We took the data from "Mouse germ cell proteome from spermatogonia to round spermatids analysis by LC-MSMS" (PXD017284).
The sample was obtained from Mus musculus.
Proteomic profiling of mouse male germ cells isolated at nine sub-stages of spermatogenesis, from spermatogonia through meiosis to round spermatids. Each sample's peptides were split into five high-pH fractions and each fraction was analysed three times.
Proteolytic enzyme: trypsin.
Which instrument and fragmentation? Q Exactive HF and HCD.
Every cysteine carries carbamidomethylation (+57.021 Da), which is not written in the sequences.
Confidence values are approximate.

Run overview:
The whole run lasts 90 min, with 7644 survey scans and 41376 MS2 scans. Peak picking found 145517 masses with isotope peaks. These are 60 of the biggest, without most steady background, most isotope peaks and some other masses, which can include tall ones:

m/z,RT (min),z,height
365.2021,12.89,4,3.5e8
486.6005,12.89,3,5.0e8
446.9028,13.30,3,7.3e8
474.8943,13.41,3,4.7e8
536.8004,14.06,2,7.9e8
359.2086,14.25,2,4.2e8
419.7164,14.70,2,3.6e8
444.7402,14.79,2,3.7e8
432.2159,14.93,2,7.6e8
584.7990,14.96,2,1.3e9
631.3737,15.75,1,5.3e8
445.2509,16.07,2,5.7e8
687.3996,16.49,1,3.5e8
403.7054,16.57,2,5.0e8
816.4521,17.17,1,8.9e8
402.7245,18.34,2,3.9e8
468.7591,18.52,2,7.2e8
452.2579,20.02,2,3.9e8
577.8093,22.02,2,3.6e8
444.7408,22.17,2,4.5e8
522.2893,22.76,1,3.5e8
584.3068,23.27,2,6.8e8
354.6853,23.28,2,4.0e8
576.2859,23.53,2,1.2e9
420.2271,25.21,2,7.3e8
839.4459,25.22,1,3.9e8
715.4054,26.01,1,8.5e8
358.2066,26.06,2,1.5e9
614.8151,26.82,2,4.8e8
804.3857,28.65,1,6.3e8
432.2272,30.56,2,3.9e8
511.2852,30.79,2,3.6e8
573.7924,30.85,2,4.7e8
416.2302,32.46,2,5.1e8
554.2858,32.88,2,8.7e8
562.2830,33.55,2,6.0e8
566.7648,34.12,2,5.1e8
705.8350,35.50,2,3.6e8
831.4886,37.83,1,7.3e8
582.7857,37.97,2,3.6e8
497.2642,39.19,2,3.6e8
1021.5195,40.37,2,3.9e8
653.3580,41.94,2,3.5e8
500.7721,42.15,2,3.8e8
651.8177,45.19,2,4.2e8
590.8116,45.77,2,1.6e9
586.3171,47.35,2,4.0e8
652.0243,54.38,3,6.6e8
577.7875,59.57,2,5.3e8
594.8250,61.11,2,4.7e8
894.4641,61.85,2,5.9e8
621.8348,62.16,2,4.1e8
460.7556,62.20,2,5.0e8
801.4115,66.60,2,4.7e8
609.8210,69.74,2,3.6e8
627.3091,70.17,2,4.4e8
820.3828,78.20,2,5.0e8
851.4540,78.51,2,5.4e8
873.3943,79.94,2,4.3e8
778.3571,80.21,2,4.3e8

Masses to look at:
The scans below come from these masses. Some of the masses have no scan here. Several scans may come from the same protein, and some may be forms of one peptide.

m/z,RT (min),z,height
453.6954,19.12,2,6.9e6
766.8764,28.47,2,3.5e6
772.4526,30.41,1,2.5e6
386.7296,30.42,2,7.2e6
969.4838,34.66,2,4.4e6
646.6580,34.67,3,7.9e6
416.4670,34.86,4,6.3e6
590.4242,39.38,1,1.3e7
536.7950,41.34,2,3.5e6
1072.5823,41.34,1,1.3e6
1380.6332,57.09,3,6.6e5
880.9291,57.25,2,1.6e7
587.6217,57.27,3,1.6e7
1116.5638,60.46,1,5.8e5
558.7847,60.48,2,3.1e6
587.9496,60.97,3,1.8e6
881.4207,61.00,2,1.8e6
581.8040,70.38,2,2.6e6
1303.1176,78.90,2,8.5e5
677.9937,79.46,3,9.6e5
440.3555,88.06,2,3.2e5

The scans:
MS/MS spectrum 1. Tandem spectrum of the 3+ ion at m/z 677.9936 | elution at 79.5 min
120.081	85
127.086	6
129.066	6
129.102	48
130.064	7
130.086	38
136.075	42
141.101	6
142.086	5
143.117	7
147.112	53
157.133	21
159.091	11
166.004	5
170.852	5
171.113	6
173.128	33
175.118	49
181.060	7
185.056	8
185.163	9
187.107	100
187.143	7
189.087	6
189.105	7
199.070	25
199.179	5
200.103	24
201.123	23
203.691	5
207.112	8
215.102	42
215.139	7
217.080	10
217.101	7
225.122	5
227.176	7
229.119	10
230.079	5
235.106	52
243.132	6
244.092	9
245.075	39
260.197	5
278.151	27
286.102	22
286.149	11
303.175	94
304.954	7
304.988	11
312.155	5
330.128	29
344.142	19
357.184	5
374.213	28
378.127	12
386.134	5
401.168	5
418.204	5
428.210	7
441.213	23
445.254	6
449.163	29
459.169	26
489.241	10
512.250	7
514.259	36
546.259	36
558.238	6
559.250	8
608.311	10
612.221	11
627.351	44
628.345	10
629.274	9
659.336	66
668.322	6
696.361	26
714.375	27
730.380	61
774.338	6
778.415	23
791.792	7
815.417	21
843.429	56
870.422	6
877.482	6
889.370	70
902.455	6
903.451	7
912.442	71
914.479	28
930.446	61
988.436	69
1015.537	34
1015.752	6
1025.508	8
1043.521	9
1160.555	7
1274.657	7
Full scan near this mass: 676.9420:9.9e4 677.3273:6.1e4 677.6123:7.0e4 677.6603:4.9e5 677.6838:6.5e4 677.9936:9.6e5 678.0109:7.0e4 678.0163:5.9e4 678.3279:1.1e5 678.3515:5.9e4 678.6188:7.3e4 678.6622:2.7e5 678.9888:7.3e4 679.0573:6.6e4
Peptide: DVDEVAQ[+0.9840]LDMALALQDQR via the M+1 peak - 55%; else DVDEVAQLDMALALQDQR via the M+2 peak - 35%
Deamidation and a 13C precursor both add about 1 Da.
Source protein: F-box only protein 30 (Fbxo30, Q8BJL1)
What each peak is, taking the likeliest candidate: 187.107 (a2), 303.175 (y2), 659.336 (y5), 730.380 (y6), 175.118 (y1), 215.102 (b2), 546.259 (y4), 330.128 (b3), 459.169 (b4), 344.142 (internal VDE), 286.149 (y2-NH3), 629.274 (b6), 428.210 (internal ALQD), 558.238 (b5), 418.204 (y3), 357.184 (y6-NH3²⁺)

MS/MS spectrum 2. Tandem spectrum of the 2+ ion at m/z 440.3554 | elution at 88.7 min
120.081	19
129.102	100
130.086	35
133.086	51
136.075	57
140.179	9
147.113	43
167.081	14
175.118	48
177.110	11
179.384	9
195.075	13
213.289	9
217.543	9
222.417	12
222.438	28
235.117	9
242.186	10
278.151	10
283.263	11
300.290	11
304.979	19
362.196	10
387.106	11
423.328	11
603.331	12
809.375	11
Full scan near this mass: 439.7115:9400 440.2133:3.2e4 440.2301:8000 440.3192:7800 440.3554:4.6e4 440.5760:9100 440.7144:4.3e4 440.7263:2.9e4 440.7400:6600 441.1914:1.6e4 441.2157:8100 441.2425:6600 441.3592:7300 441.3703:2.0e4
Peptide: no peptide assigned

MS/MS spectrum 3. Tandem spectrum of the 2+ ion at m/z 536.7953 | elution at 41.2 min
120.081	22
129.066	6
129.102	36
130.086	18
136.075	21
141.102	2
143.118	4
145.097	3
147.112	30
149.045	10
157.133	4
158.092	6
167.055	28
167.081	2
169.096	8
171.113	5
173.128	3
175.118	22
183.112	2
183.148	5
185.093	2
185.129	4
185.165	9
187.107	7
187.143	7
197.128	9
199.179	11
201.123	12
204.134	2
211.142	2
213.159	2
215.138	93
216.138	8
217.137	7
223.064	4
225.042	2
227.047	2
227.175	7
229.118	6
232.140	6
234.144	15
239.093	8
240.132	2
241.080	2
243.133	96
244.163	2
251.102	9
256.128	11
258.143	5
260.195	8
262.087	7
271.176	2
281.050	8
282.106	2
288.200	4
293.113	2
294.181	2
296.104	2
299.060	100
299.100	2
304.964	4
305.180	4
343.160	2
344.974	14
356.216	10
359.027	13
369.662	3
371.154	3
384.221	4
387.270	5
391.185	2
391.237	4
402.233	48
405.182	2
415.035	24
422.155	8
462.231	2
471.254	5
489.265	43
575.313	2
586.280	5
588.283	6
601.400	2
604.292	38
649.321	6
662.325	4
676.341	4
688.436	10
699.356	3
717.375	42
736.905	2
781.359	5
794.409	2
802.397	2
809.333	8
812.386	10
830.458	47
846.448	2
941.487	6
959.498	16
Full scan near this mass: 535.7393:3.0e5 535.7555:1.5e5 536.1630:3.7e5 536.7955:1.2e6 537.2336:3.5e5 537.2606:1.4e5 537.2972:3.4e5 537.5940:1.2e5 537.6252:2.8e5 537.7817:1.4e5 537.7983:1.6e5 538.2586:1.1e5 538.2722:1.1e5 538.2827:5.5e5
Peptide: IEILDSPASK - 99%
Source protein: NOP protein chaperone 1 (Nopchap1, Q9CX66)
What each peak is: 243.133 (b2), 215.138 (a2), 402.233 (y4), 830.458 (y8), 489.265 (y5), 717.375 (y7), 604.292 (y6), 129.102 (y1-H2O), 147.112 (y1), 130.086 (y1-NH3), 959.498 (y9), 234.144 (y2), 201.123 (internal LD-CO), 199.179 (internal IL-CO), 256.128 (internal SPA), 356.216 (b3), 169.096 (internal PA), 227.175 (internal IL), 229.118 (internal LD), 941.487 (y9-H2O), 586.280 (y6-H2O), 471.254 (y5-H2O), 384.221 (y4-H2O), 305.180 (y3), 371.154 (internal DSPA), 343.160 (internal SPAS), 141.102 (internal PA-CO), 185.093 (internal SP), 167.081 (internal SP-H2O)

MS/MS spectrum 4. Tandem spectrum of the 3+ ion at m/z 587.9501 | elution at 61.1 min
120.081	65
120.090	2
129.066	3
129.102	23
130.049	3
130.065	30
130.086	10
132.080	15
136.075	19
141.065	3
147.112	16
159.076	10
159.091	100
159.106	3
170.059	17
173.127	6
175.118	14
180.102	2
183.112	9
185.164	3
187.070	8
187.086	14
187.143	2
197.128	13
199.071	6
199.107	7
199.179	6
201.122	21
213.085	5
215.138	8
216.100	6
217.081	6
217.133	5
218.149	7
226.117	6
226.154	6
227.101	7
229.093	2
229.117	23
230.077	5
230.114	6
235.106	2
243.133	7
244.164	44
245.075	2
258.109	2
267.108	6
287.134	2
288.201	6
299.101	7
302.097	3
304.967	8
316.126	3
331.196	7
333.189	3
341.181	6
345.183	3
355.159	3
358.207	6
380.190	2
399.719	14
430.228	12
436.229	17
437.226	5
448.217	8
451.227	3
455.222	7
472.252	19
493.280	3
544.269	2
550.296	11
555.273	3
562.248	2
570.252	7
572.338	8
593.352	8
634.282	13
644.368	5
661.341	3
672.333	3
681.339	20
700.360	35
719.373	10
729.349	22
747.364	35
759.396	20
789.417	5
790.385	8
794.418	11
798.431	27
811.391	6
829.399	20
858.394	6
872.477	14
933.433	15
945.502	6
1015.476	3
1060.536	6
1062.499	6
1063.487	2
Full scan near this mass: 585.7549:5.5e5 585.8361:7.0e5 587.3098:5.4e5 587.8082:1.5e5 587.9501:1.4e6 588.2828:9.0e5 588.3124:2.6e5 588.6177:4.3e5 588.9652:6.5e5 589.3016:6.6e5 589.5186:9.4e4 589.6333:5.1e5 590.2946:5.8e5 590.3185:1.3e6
Peptide: KGFN[+0.9840]EGLWEIDNNPK - 98%
Source protein: PC4 and SFRS1-interacting protein (Psip1, Q99JF8)
What each peak is: 159.091 (W immonium), 120.081 (F immonium), 244.164 (y2), 700.360 (y6), 747.364 (b7), 129.102 (y1-H2O), 229.117 (internal ID), 729.349 (b7-H2O), 201.122 (internal ID-CO), 829.399 (y7), 472.252 (y4), 147.112 (y1), 933.433 (b8), 634.282 (b6), 719.373 (a7), 159.076 (internal EG-CO), 130.086 (y1-NH3), 215.138 (internal EI-CO), 187.070 (internal EG), 448.217 (b4), 243.133 (internal EI), 455.222 (y4-NH3), 570.252 (y5-NH3), 226.154 (y2-H2O), 216.100 (b4-NH3²⁺), 811.391 (y7-H2O), 358.207 (y3), 341.181 (y3-NH3), 217.081 (internal N[+0.9840]E-CO), 230.077 (internal DN), 1015.476 (y8), 302.097 (internal N[+0.9840]EG), 316.126 (internal WE), 333.189 (b3), 245.075 (internal N[+0.9840]E), 229.093 (internal NN)

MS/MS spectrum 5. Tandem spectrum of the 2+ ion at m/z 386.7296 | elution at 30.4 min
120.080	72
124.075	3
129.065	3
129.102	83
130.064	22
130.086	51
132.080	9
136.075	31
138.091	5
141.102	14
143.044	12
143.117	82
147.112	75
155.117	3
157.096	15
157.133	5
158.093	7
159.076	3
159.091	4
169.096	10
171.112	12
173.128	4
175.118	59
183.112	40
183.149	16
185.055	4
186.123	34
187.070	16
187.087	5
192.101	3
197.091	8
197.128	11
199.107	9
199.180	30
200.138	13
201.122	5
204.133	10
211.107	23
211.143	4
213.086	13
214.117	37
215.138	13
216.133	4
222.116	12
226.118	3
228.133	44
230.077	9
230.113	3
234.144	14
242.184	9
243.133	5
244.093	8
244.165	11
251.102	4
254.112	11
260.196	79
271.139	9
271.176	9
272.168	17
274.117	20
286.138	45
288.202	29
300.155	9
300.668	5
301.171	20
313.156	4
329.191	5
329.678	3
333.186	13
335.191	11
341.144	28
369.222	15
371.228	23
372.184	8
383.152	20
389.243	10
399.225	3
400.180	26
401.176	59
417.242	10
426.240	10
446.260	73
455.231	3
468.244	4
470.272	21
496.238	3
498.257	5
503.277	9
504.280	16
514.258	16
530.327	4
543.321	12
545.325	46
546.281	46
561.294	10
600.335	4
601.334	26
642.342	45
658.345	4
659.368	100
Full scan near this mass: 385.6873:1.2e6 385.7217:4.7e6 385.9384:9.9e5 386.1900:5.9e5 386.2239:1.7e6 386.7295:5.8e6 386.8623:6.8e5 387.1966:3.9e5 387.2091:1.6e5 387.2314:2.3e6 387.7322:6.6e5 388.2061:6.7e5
Peptide: INVGEIK - 99%
Source protein: ATP-dependent DNA helicase DDX31 (Ddx31, Q6NZQ2)
What each peak is: 659.368 (y6), 129.102 (y1-H2O), 260.196 (y2), 147.112 (y1), 446.260 (y4), 130.086 (y1-NH3), 545.325 (y5), 286.138 (internal VGE), 642.342 (y6-NH3), 228.133 (b2), 400.180 (internal NVGE), 371.228 (y3-H2O), 211.107 (b2-NH3), 200.138 (a2), 389.243 (y3), 242.184 (y2-H2O), 271.139 (internal NVG), 300.155 (internal GEI), 399.225 (internal VGEI), 496.238 (b5-NH3)

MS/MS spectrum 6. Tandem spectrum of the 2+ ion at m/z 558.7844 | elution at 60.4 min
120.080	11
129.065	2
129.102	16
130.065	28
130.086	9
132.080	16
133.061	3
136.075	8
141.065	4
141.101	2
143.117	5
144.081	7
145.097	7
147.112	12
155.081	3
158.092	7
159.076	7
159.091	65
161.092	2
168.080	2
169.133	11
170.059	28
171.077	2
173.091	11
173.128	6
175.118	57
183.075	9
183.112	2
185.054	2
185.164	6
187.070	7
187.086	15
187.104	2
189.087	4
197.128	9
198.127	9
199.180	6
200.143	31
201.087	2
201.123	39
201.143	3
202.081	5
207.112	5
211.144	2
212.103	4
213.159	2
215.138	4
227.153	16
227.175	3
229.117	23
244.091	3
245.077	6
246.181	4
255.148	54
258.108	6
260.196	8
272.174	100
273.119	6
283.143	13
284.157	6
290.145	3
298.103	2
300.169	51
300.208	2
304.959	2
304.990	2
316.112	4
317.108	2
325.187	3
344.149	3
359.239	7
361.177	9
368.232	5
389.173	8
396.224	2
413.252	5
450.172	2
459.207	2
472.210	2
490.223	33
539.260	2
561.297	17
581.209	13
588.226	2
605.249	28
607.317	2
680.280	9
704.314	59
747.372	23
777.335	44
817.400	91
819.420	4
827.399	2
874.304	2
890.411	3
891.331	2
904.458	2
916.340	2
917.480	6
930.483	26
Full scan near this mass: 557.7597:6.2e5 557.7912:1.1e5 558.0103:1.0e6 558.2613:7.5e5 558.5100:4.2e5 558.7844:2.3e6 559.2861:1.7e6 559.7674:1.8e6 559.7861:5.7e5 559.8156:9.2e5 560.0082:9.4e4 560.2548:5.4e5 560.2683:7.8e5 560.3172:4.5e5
Peptide: WLIVDEADR - 99%
Source protein: ATP-dependent DNA helicase DDX31 (Ddx31, Q6NZQ2)
What each peak is: 272.174 (a2), 817.400 (y7), 159.091 (W immonium), 704.314 (y6), 175.118 (y1), 300.169 (b2), 490.223 (y4), 605.249 (y5), 930.483 (y8), 173.091 (internal EA-CO), 361.177 (y3), 183.075 (internal EA-H2O), 158.092 (y1-NH3), 187.070 (internal AD), 159.076 (internal AD-CO), 185.164 (internal IV-CO), 199.180 (internal LI-CO), 245.077 (internal DE), 273.119 (y2-NH3), 413.252 (b3), 316.112 (internal DEA), 227.175 (internal LI), 344.149 (y6-NH3²⁺), 290.145 (y2), 213.159 (internal IV), 201.087 (internal EA), 298.103 (internal DEA-H2O), 588.226 (y5-NH3), 472.210 (y4-H2O)
Likely also present: DLLPVMCDR/2 at m/z 559.77, with 229.117 (b2), 450.172 (y3), 680.280 (y5), 777.335 (y6), 890.411 (y7)

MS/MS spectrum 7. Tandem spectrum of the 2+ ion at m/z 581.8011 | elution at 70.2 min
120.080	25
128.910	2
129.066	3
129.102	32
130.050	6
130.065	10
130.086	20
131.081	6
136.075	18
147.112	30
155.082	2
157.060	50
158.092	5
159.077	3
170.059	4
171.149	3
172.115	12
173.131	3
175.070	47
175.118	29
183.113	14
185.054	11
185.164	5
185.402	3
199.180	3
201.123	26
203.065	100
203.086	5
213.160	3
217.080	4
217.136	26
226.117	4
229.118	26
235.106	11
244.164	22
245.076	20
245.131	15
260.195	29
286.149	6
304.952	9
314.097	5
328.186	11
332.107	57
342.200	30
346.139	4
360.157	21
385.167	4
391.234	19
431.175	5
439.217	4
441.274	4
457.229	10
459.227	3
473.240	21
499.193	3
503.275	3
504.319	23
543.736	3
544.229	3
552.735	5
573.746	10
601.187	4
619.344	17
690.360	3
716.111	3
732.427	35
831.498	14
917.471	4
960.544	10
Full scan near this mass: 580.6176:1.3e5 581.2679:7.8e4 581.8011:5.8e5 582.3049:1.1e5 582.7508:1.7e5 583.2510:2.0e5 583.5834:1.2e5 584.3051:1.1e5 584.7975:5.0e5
Peptide: SDEVIDLMIK - 99%
Source protein: PHD finger protein 10 (Phf10, Q9D8M7)
What each peak is: 203.065 (b2), 332.107 (b3), 175.070 (a2), 732.427 (y6), 129.102 (y1-H2O), 342.200 (internal EVI), 147.112 (y1), 260.195 (y2), 229.118 (internal EV), 201.123 (internal EV-CO), 217.136 (internal LM-CO), 504.319 (y4), 360.157 (internal DLM), 473.240 (internal IDLM), 245.076 (internal DE), 130.086 (y1-NH3), 391.234 (y3), 619.344 (y5), 245.131 (internal LM), 831.498 (y7), 185.054 (b2-H2O), 328.186 (internal VID), 960.544 (y8), 457.229 (internal DEVI), 185.164 (internal VI-CO), 314.097 (b3-H2O), 431.175 (b4), 217.080 (internal DE-CO), 213.160 (internal VI)

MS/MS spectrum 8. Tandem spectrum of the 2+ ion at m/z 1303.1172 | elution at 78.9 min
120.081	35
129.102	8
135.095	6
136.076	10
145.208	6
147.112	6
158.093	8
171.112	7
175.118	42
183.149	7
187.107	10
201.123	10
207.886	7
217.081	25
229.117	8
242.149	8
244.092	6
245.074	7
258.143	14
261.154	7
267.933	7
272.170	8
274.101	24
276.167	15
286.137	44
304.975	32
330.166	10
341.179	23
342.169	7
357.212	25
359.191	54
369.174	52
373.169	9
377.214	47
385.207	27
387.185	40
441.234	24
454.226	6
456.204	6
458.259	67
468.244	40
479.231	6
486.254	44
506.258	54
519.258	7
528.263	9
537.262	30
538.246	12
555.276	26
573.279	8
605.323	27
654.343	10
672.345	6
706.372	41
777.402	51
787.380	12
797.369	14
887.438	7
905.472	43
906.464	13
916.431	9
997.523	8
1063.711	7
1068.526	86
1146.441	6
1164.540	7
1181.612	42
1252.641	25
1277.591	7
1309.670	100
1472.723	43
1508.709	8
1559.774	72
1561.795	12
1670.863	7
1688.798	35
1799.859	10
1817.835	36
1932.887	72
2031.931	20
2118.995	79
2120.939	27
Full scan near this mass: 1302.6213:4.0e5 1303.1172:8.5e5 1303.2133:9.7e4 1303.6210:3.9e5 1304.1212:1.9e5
Peptide: TN[+0.9840]GLVSVDEESYGALYQATVETTR via the M+1 peak - 90%
Source protein: F-box only protein 30 (Fbxo30, Q8BJL1)
What each peak is: 1309.670 (y12), 1068.526 (y9), 2118.995 (y19), 1932.887 (y17), 1559.774 (y14), 458.259 (a5), 506.258 (y4), 359.191 (a4), 369.174 (b4-H2O), 777.402 (y7), 377.214 (y3), 486.254 (b5), 286.137 (internal N[+0.9840]GL), 905.472 (y8), 1472.723 (y13), 175.118 (y1), 1181.612 (y10), 706.372 (y6), 468.244 (b5-H2O), 387.185 (b4), 1817.835 (y16), 1688.798 (y15), 385.207 (internal N[+0.9840]GLV), 605.323 (y5), 555.276 (b6-H2O), 357.212 (internal GLVS), 217.081 (b2), 1252.641 (y11), 274.101 (b3), 2031.931 (y18), 276.167 (y2), 787.380 (b8), 654.343 (b7-H2O), 201.123 (internal TV), 136.076 (Y immonium), 187.107 (internal VS), 1799.859 (y16-H2O), 330.166 (internal TVE), 916.431 (b9), 229.117 (internal VE), 158.093 (y1-NH3), 573.279 (b6), 242.149 (internal GAL), 245.074 (internal DE), 171.112 (internal GL), 672.345 (b7)

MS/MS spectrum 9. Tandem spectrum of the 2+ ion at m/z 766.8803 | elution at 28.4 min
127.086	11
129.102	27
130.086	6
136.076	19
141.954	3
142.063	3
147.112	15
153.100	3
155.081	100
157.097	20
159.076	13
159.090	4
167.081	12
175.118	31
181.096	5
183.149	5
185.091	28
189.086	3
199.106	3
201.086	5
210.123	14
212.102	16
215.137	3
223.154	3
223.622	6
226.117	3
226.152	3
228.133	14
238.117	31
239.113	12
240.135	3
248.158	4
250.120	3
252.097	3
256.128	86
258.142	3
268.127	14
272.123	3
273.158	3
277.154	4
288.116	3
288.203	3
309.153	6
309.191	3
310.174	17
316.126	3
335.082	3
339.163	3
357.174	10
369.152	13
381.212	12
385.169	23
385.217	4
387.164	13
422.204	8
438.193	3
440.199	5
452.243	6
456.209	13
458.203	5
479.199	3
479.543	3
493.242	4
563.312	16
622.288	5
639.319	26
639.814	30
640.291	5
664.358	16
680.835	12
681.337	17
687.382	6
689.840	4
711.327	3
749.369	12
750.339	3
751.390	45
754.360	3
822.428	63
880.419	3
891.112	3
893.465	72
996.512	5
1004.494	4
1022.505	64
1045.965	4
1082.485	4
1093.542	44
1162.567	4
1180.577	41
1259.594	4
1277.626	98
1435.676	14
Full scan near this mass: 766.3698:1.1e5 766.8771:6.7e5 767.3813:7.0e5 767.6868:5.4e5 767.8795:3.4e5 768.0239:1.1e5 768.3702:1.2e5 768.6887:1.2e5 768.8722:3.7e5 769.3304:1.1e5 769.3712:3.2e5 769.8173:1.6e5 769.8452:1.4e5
Peptide: PGTPSAEAASTSSTLR - 99%
Source protein: General transcription factor IIF subunit 1 (Gtf2f1, Q3THK3)
What each peak is: 155.081 (b2), 1277.626 (y13), 256.128 (b3), 893.465 (y9), 1022.505 (y10), 822.428 (y8), 751.390 (y7), 1093.542 (y11), 1180.577 (y12), 238.117 (b3-H2O), 175.118 (y1), 185.091 (internal PS), 639.319 (y13²⁺), 385.169 (internal PSAE), 157.097 (internal PS-CO), 681.337 (y14-H2O²⁺+i), 664.358 (y6), 563.312 (y5), 228.133 (a3), 159.076 (internal GT), 456.209 (internal PSAEA), 680.835 (y14-H2O²⁺), 167.081 (internal PS-H2O), 127.086 (a2), 357.174 (internal TPSA), 422.204 (b5-H2O), 201.086 (internal AE), 640.291 (b7), 181.096 (internal TP-H2O), 689.840 (y14²⁺), 1162.567 (y12-H2O), 493.242 (b6-H2O), 1004.494 (y10-H2O), 288.116 (internal SAE), 215.137 (internal TL), 711.327 (b8), 288.203 (y2), 272.123 (internal AEA), 189.086 (internal ST), 199.106 (internal TP)

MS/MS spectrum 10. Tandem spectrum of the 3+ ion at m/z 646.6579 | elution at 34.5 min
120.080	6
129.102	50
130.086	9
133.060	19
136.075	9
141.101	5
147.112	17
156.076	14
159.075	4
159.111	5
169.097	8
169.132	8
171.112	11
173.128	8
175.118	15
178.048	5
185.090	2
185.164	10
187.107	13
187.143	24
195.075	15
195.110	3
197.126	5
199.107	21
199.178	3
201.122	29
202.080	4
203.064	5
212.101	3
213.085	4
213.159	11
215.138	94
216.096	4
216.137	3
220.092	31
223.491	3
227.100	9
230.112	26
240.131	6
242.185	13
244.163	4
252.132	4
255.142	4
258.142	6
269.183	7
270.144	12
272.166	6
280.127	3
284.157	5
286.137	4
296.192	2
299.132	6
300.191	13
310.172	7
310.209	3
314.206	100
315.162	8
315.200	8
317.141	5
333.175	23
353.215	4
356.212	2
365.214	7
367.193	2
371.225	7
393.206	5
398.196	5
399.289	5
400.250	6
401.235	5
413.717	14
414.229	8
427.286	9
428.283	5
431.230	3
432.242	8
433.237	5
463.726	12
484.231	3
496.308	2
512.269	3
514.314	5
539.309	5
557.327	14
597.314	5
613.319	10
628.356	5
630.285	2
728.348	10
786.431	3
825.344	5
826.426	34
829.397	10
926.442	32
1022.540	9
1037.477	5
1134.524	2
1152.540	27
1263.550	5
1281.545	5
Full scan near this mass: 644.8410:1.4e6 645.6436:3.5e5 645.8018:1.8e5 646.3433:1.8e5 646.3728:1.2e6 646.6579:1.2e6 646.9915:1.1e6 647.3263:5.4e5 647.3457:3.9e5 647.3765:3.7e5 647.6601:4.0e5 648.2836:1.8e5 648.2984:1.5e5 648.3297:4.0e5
Peptide: TQSVLKEPEPTDTTTYK - 99%
Source protein: NADH dehydrogenase [ubiquinone] flavoprotein 3, mitochondrial (Ndufv3, Q8BK30)
What each peak is: 129.102 (y1-H2O), 926.442 (y8), 1152.540 (y10), 230.112 (b2), 147.112 (y1), 300.191 (internal SVL), 463.726 (y8²⁺), 613.319 (y5), 829.397 (y7), 728.348 (y6), 136.075 (Y immonium), 130.086 (y1-NH3), 310.172 (y2), 371.225 (internal LKE), 299.132 (b3-H2O), 317.141 (b3), 393.206 (y3-H2O), 1037.477 (y9-H2O), 428.283 (internal SVLK), 433.237 (b8-H2O²⁺), 398.196 (b4-H2O), 353.215 (internal LKE-H2O), 213.085 (b2-NH3), 212.101 (b2-H2O), 786.431 (b7), 512.269 (y4), 1134.524 (y10-H2O)

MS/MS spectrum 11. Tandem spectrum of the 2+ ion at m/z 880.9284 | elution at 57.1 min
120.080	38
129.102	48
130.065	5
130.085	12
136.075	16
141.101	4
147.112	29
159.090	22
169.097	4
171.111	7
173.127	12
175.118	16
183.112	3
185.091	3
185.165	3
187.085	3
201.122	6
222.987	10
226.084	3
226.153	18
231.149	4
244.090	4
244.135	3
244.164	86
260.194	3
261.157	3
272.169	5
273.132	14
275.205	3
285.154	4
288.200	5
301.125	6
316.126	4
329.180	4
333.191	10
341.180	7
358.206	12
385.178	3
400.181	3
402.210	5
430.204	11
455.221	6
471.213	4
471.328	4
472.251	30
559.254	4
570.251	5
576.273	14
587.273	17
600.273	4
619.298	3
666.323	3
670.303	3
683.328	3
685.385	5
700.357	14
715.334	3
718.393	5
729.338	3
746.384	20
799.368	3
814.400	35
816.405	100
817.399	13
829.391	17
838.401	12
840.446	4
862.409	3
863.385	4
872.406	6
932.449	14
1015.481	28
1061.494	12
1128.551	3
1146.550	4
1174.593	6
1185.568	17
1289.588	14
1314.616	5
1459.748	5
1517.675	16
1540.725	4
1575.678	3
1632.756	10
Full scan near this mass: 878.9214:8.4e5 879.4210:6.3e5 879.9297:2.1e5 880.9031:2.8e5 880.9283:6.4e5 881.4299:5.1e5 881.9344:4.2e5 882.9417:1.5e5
Compared with scan 4, this peptide measures about 0.99 Da lighter. Recurring here: that scan's b3, y1, y2, y3, y4, y6, y7 and y8. Shifted by that mass: that scan's b7 to 746.384, b8 to 932.449.
Peptide: KGFNEGLWEIDNNPK - 99%
Source protein: PC4 and SFRS1-interacting protein (Psip1, Q99JF8)
What each peak is: 244.164 (y2), 129.102 (y1-H2O), 120.080 (F immonium), 472.251 (y4), 147.112 (y1), 1015.481 (y8), 159.090 (W immonium), 746.384 (b7), 226.153 (y2-H2O), 587.273 (y5), 829.391 (y7), 1185.568 (y10), 1517.675 (b13), 1289.588 (b11), 576.273 (b5), 932.449 (b8), 700.357 (y6), 1061.494 (b9), 358.206 (y3), 130.085 (y1-NH3), 430.204 (b4-NH3), 1632.756 (y14), 333.191 (b3), 171.111 (internal GL), 341.180 (y3-NH3), 1174.593 (b10), 455.221 (y4-NH3), 872.406 (precursor-NH3²⁺), 570.251 (y5-NH3), 1314.616 (y11), 559.254 (b5-NH3), 316.126 (internal WE), 169.097 (b2-NH3), 244.090 (internal NE), 1128.551 (y9), 729.338 (b7-NH3), 683.328 (y6-NH3), 799.368 (b14-NH3²⁺)

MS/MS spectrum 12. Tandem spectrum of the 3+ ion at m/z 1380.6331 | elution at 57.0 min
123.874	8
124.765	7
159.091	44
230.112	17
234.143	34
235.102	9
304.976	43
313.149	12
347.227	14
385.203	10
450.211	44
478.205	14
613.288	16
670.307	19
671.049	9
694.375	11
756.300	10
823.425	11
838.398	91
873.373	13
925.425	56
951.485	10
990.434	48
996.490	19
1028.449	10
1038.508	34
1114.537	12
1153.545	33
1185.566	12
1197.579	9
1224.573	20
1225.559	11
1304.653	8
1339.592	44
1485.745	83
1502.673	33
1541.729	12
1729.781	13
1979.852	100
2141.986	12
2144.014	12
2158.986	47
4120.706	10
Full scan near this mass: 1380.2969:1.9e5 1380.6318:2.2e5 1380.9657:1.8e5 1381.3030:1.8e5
Peptide: EMAAAPAGHFNIENIDETSGNIIQMDVALFEMSRSDSK via the M+1 peak - 30%; else EMAAAPAGHFNIENIDETSGN[+0.9840]IIQMDVALFEMSRSDSK - 10%; else EMAAAPAGHFNIEN[+0.9840]IDETSGNIIQMDVALFEMSRSDSK - 5%
Deamidation and a 13C precursor both add about 1 Da.
Source protein: NOP protein chaperone 1 (Nopchap1, Q9CX66), if the peptide is right
What each peak is, taking the likeliest candidate: 1339.592 (b13), 234.143 (y2), 670.307 (b13²⁺), 1114.537 (y20²⁺), 1028.449 (b20²⁺)

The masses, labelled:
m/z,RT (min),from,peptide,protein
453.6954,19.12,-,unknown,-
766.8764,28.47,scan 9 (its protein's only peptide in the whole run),PGTPSAEAASTSSTLR,Gtf2f1 (rests on one peptide)
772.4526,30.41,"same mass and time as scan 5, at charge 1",INVGEIK,Ddx31
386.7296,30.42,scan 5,INVGEIK,Ddx31
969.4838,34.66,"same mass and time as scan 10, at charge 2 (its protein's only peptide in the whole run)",TQSVLKEPEPTDTTTYK,Ndufv3 (rests on one peptide)
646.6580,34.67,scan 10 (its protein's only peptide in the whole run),TQSVLKEPEPTDTTTYK,Ndufv3 (rests on one peptide)
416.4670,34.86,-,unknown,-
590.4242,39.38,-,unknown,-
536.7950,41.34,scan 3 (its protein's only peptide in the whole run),IEILDSPASK,Nopchap1 (rests on one peptide)
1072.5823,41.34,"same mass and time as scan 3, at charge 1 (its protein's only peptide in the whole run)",IEILDSPASK,Nopchap1 (rests on one peptide)
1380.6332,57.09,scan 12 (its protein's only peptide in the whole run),EMAAAPAGHFNIENIDETSGNIIQMDVALFEMSRSDSK via the M+1 peak (only a guess),"Nopchap1, if the peptide is right (rests on one peptide)"
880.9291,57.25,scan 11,KGFNEGLWEIDNNPK,Psip1
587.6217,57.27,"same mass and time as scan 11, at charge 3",KGFNEGLWEIDNNPK,Psip1
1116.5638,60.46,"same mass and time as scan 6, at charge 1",WLIVDEADR,Ddx31
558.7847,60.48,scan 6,WLIVDEADR,Ddx31
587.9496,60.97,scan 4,KGFN[+0.9840]EGLWEIDNNPK,Psip1
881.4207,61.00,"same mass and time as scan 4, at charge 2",KGFN[+0.9840]EGLWEIDNNPK,Psip1
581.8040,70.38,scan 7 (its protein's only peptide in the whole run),SDEVIDLMIK,Phf10 (rests on one peptide)
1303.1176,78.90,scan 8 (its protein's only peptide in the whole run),TN[+0.9840]GLVSVDEESYGALYQATVETTR via the M+1 peak,Fbxo30 (rests on one peptide)
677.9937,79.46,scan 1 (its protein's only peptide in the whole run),DVDEVAQ[+0.9840]LDMALALQDQR via the M+1 peak (uncertain),Fbxo30 (rests on one peptide)
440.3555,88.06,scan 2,unknown,-

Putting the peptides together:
- Scans 1 and 8: 2 peptides of F-box only protein 30 (Fbxo30, Q8BJL1). These scans cover residues 114-131 and 169-192 of its 746 residues.
- Scans 5 and 6: 2 peptides of ATP-dependent DNA helicase DDX31 (Ddx31, Q6NZQ2). These scans cover residues 257-265 and 512-518 of its 687 residues.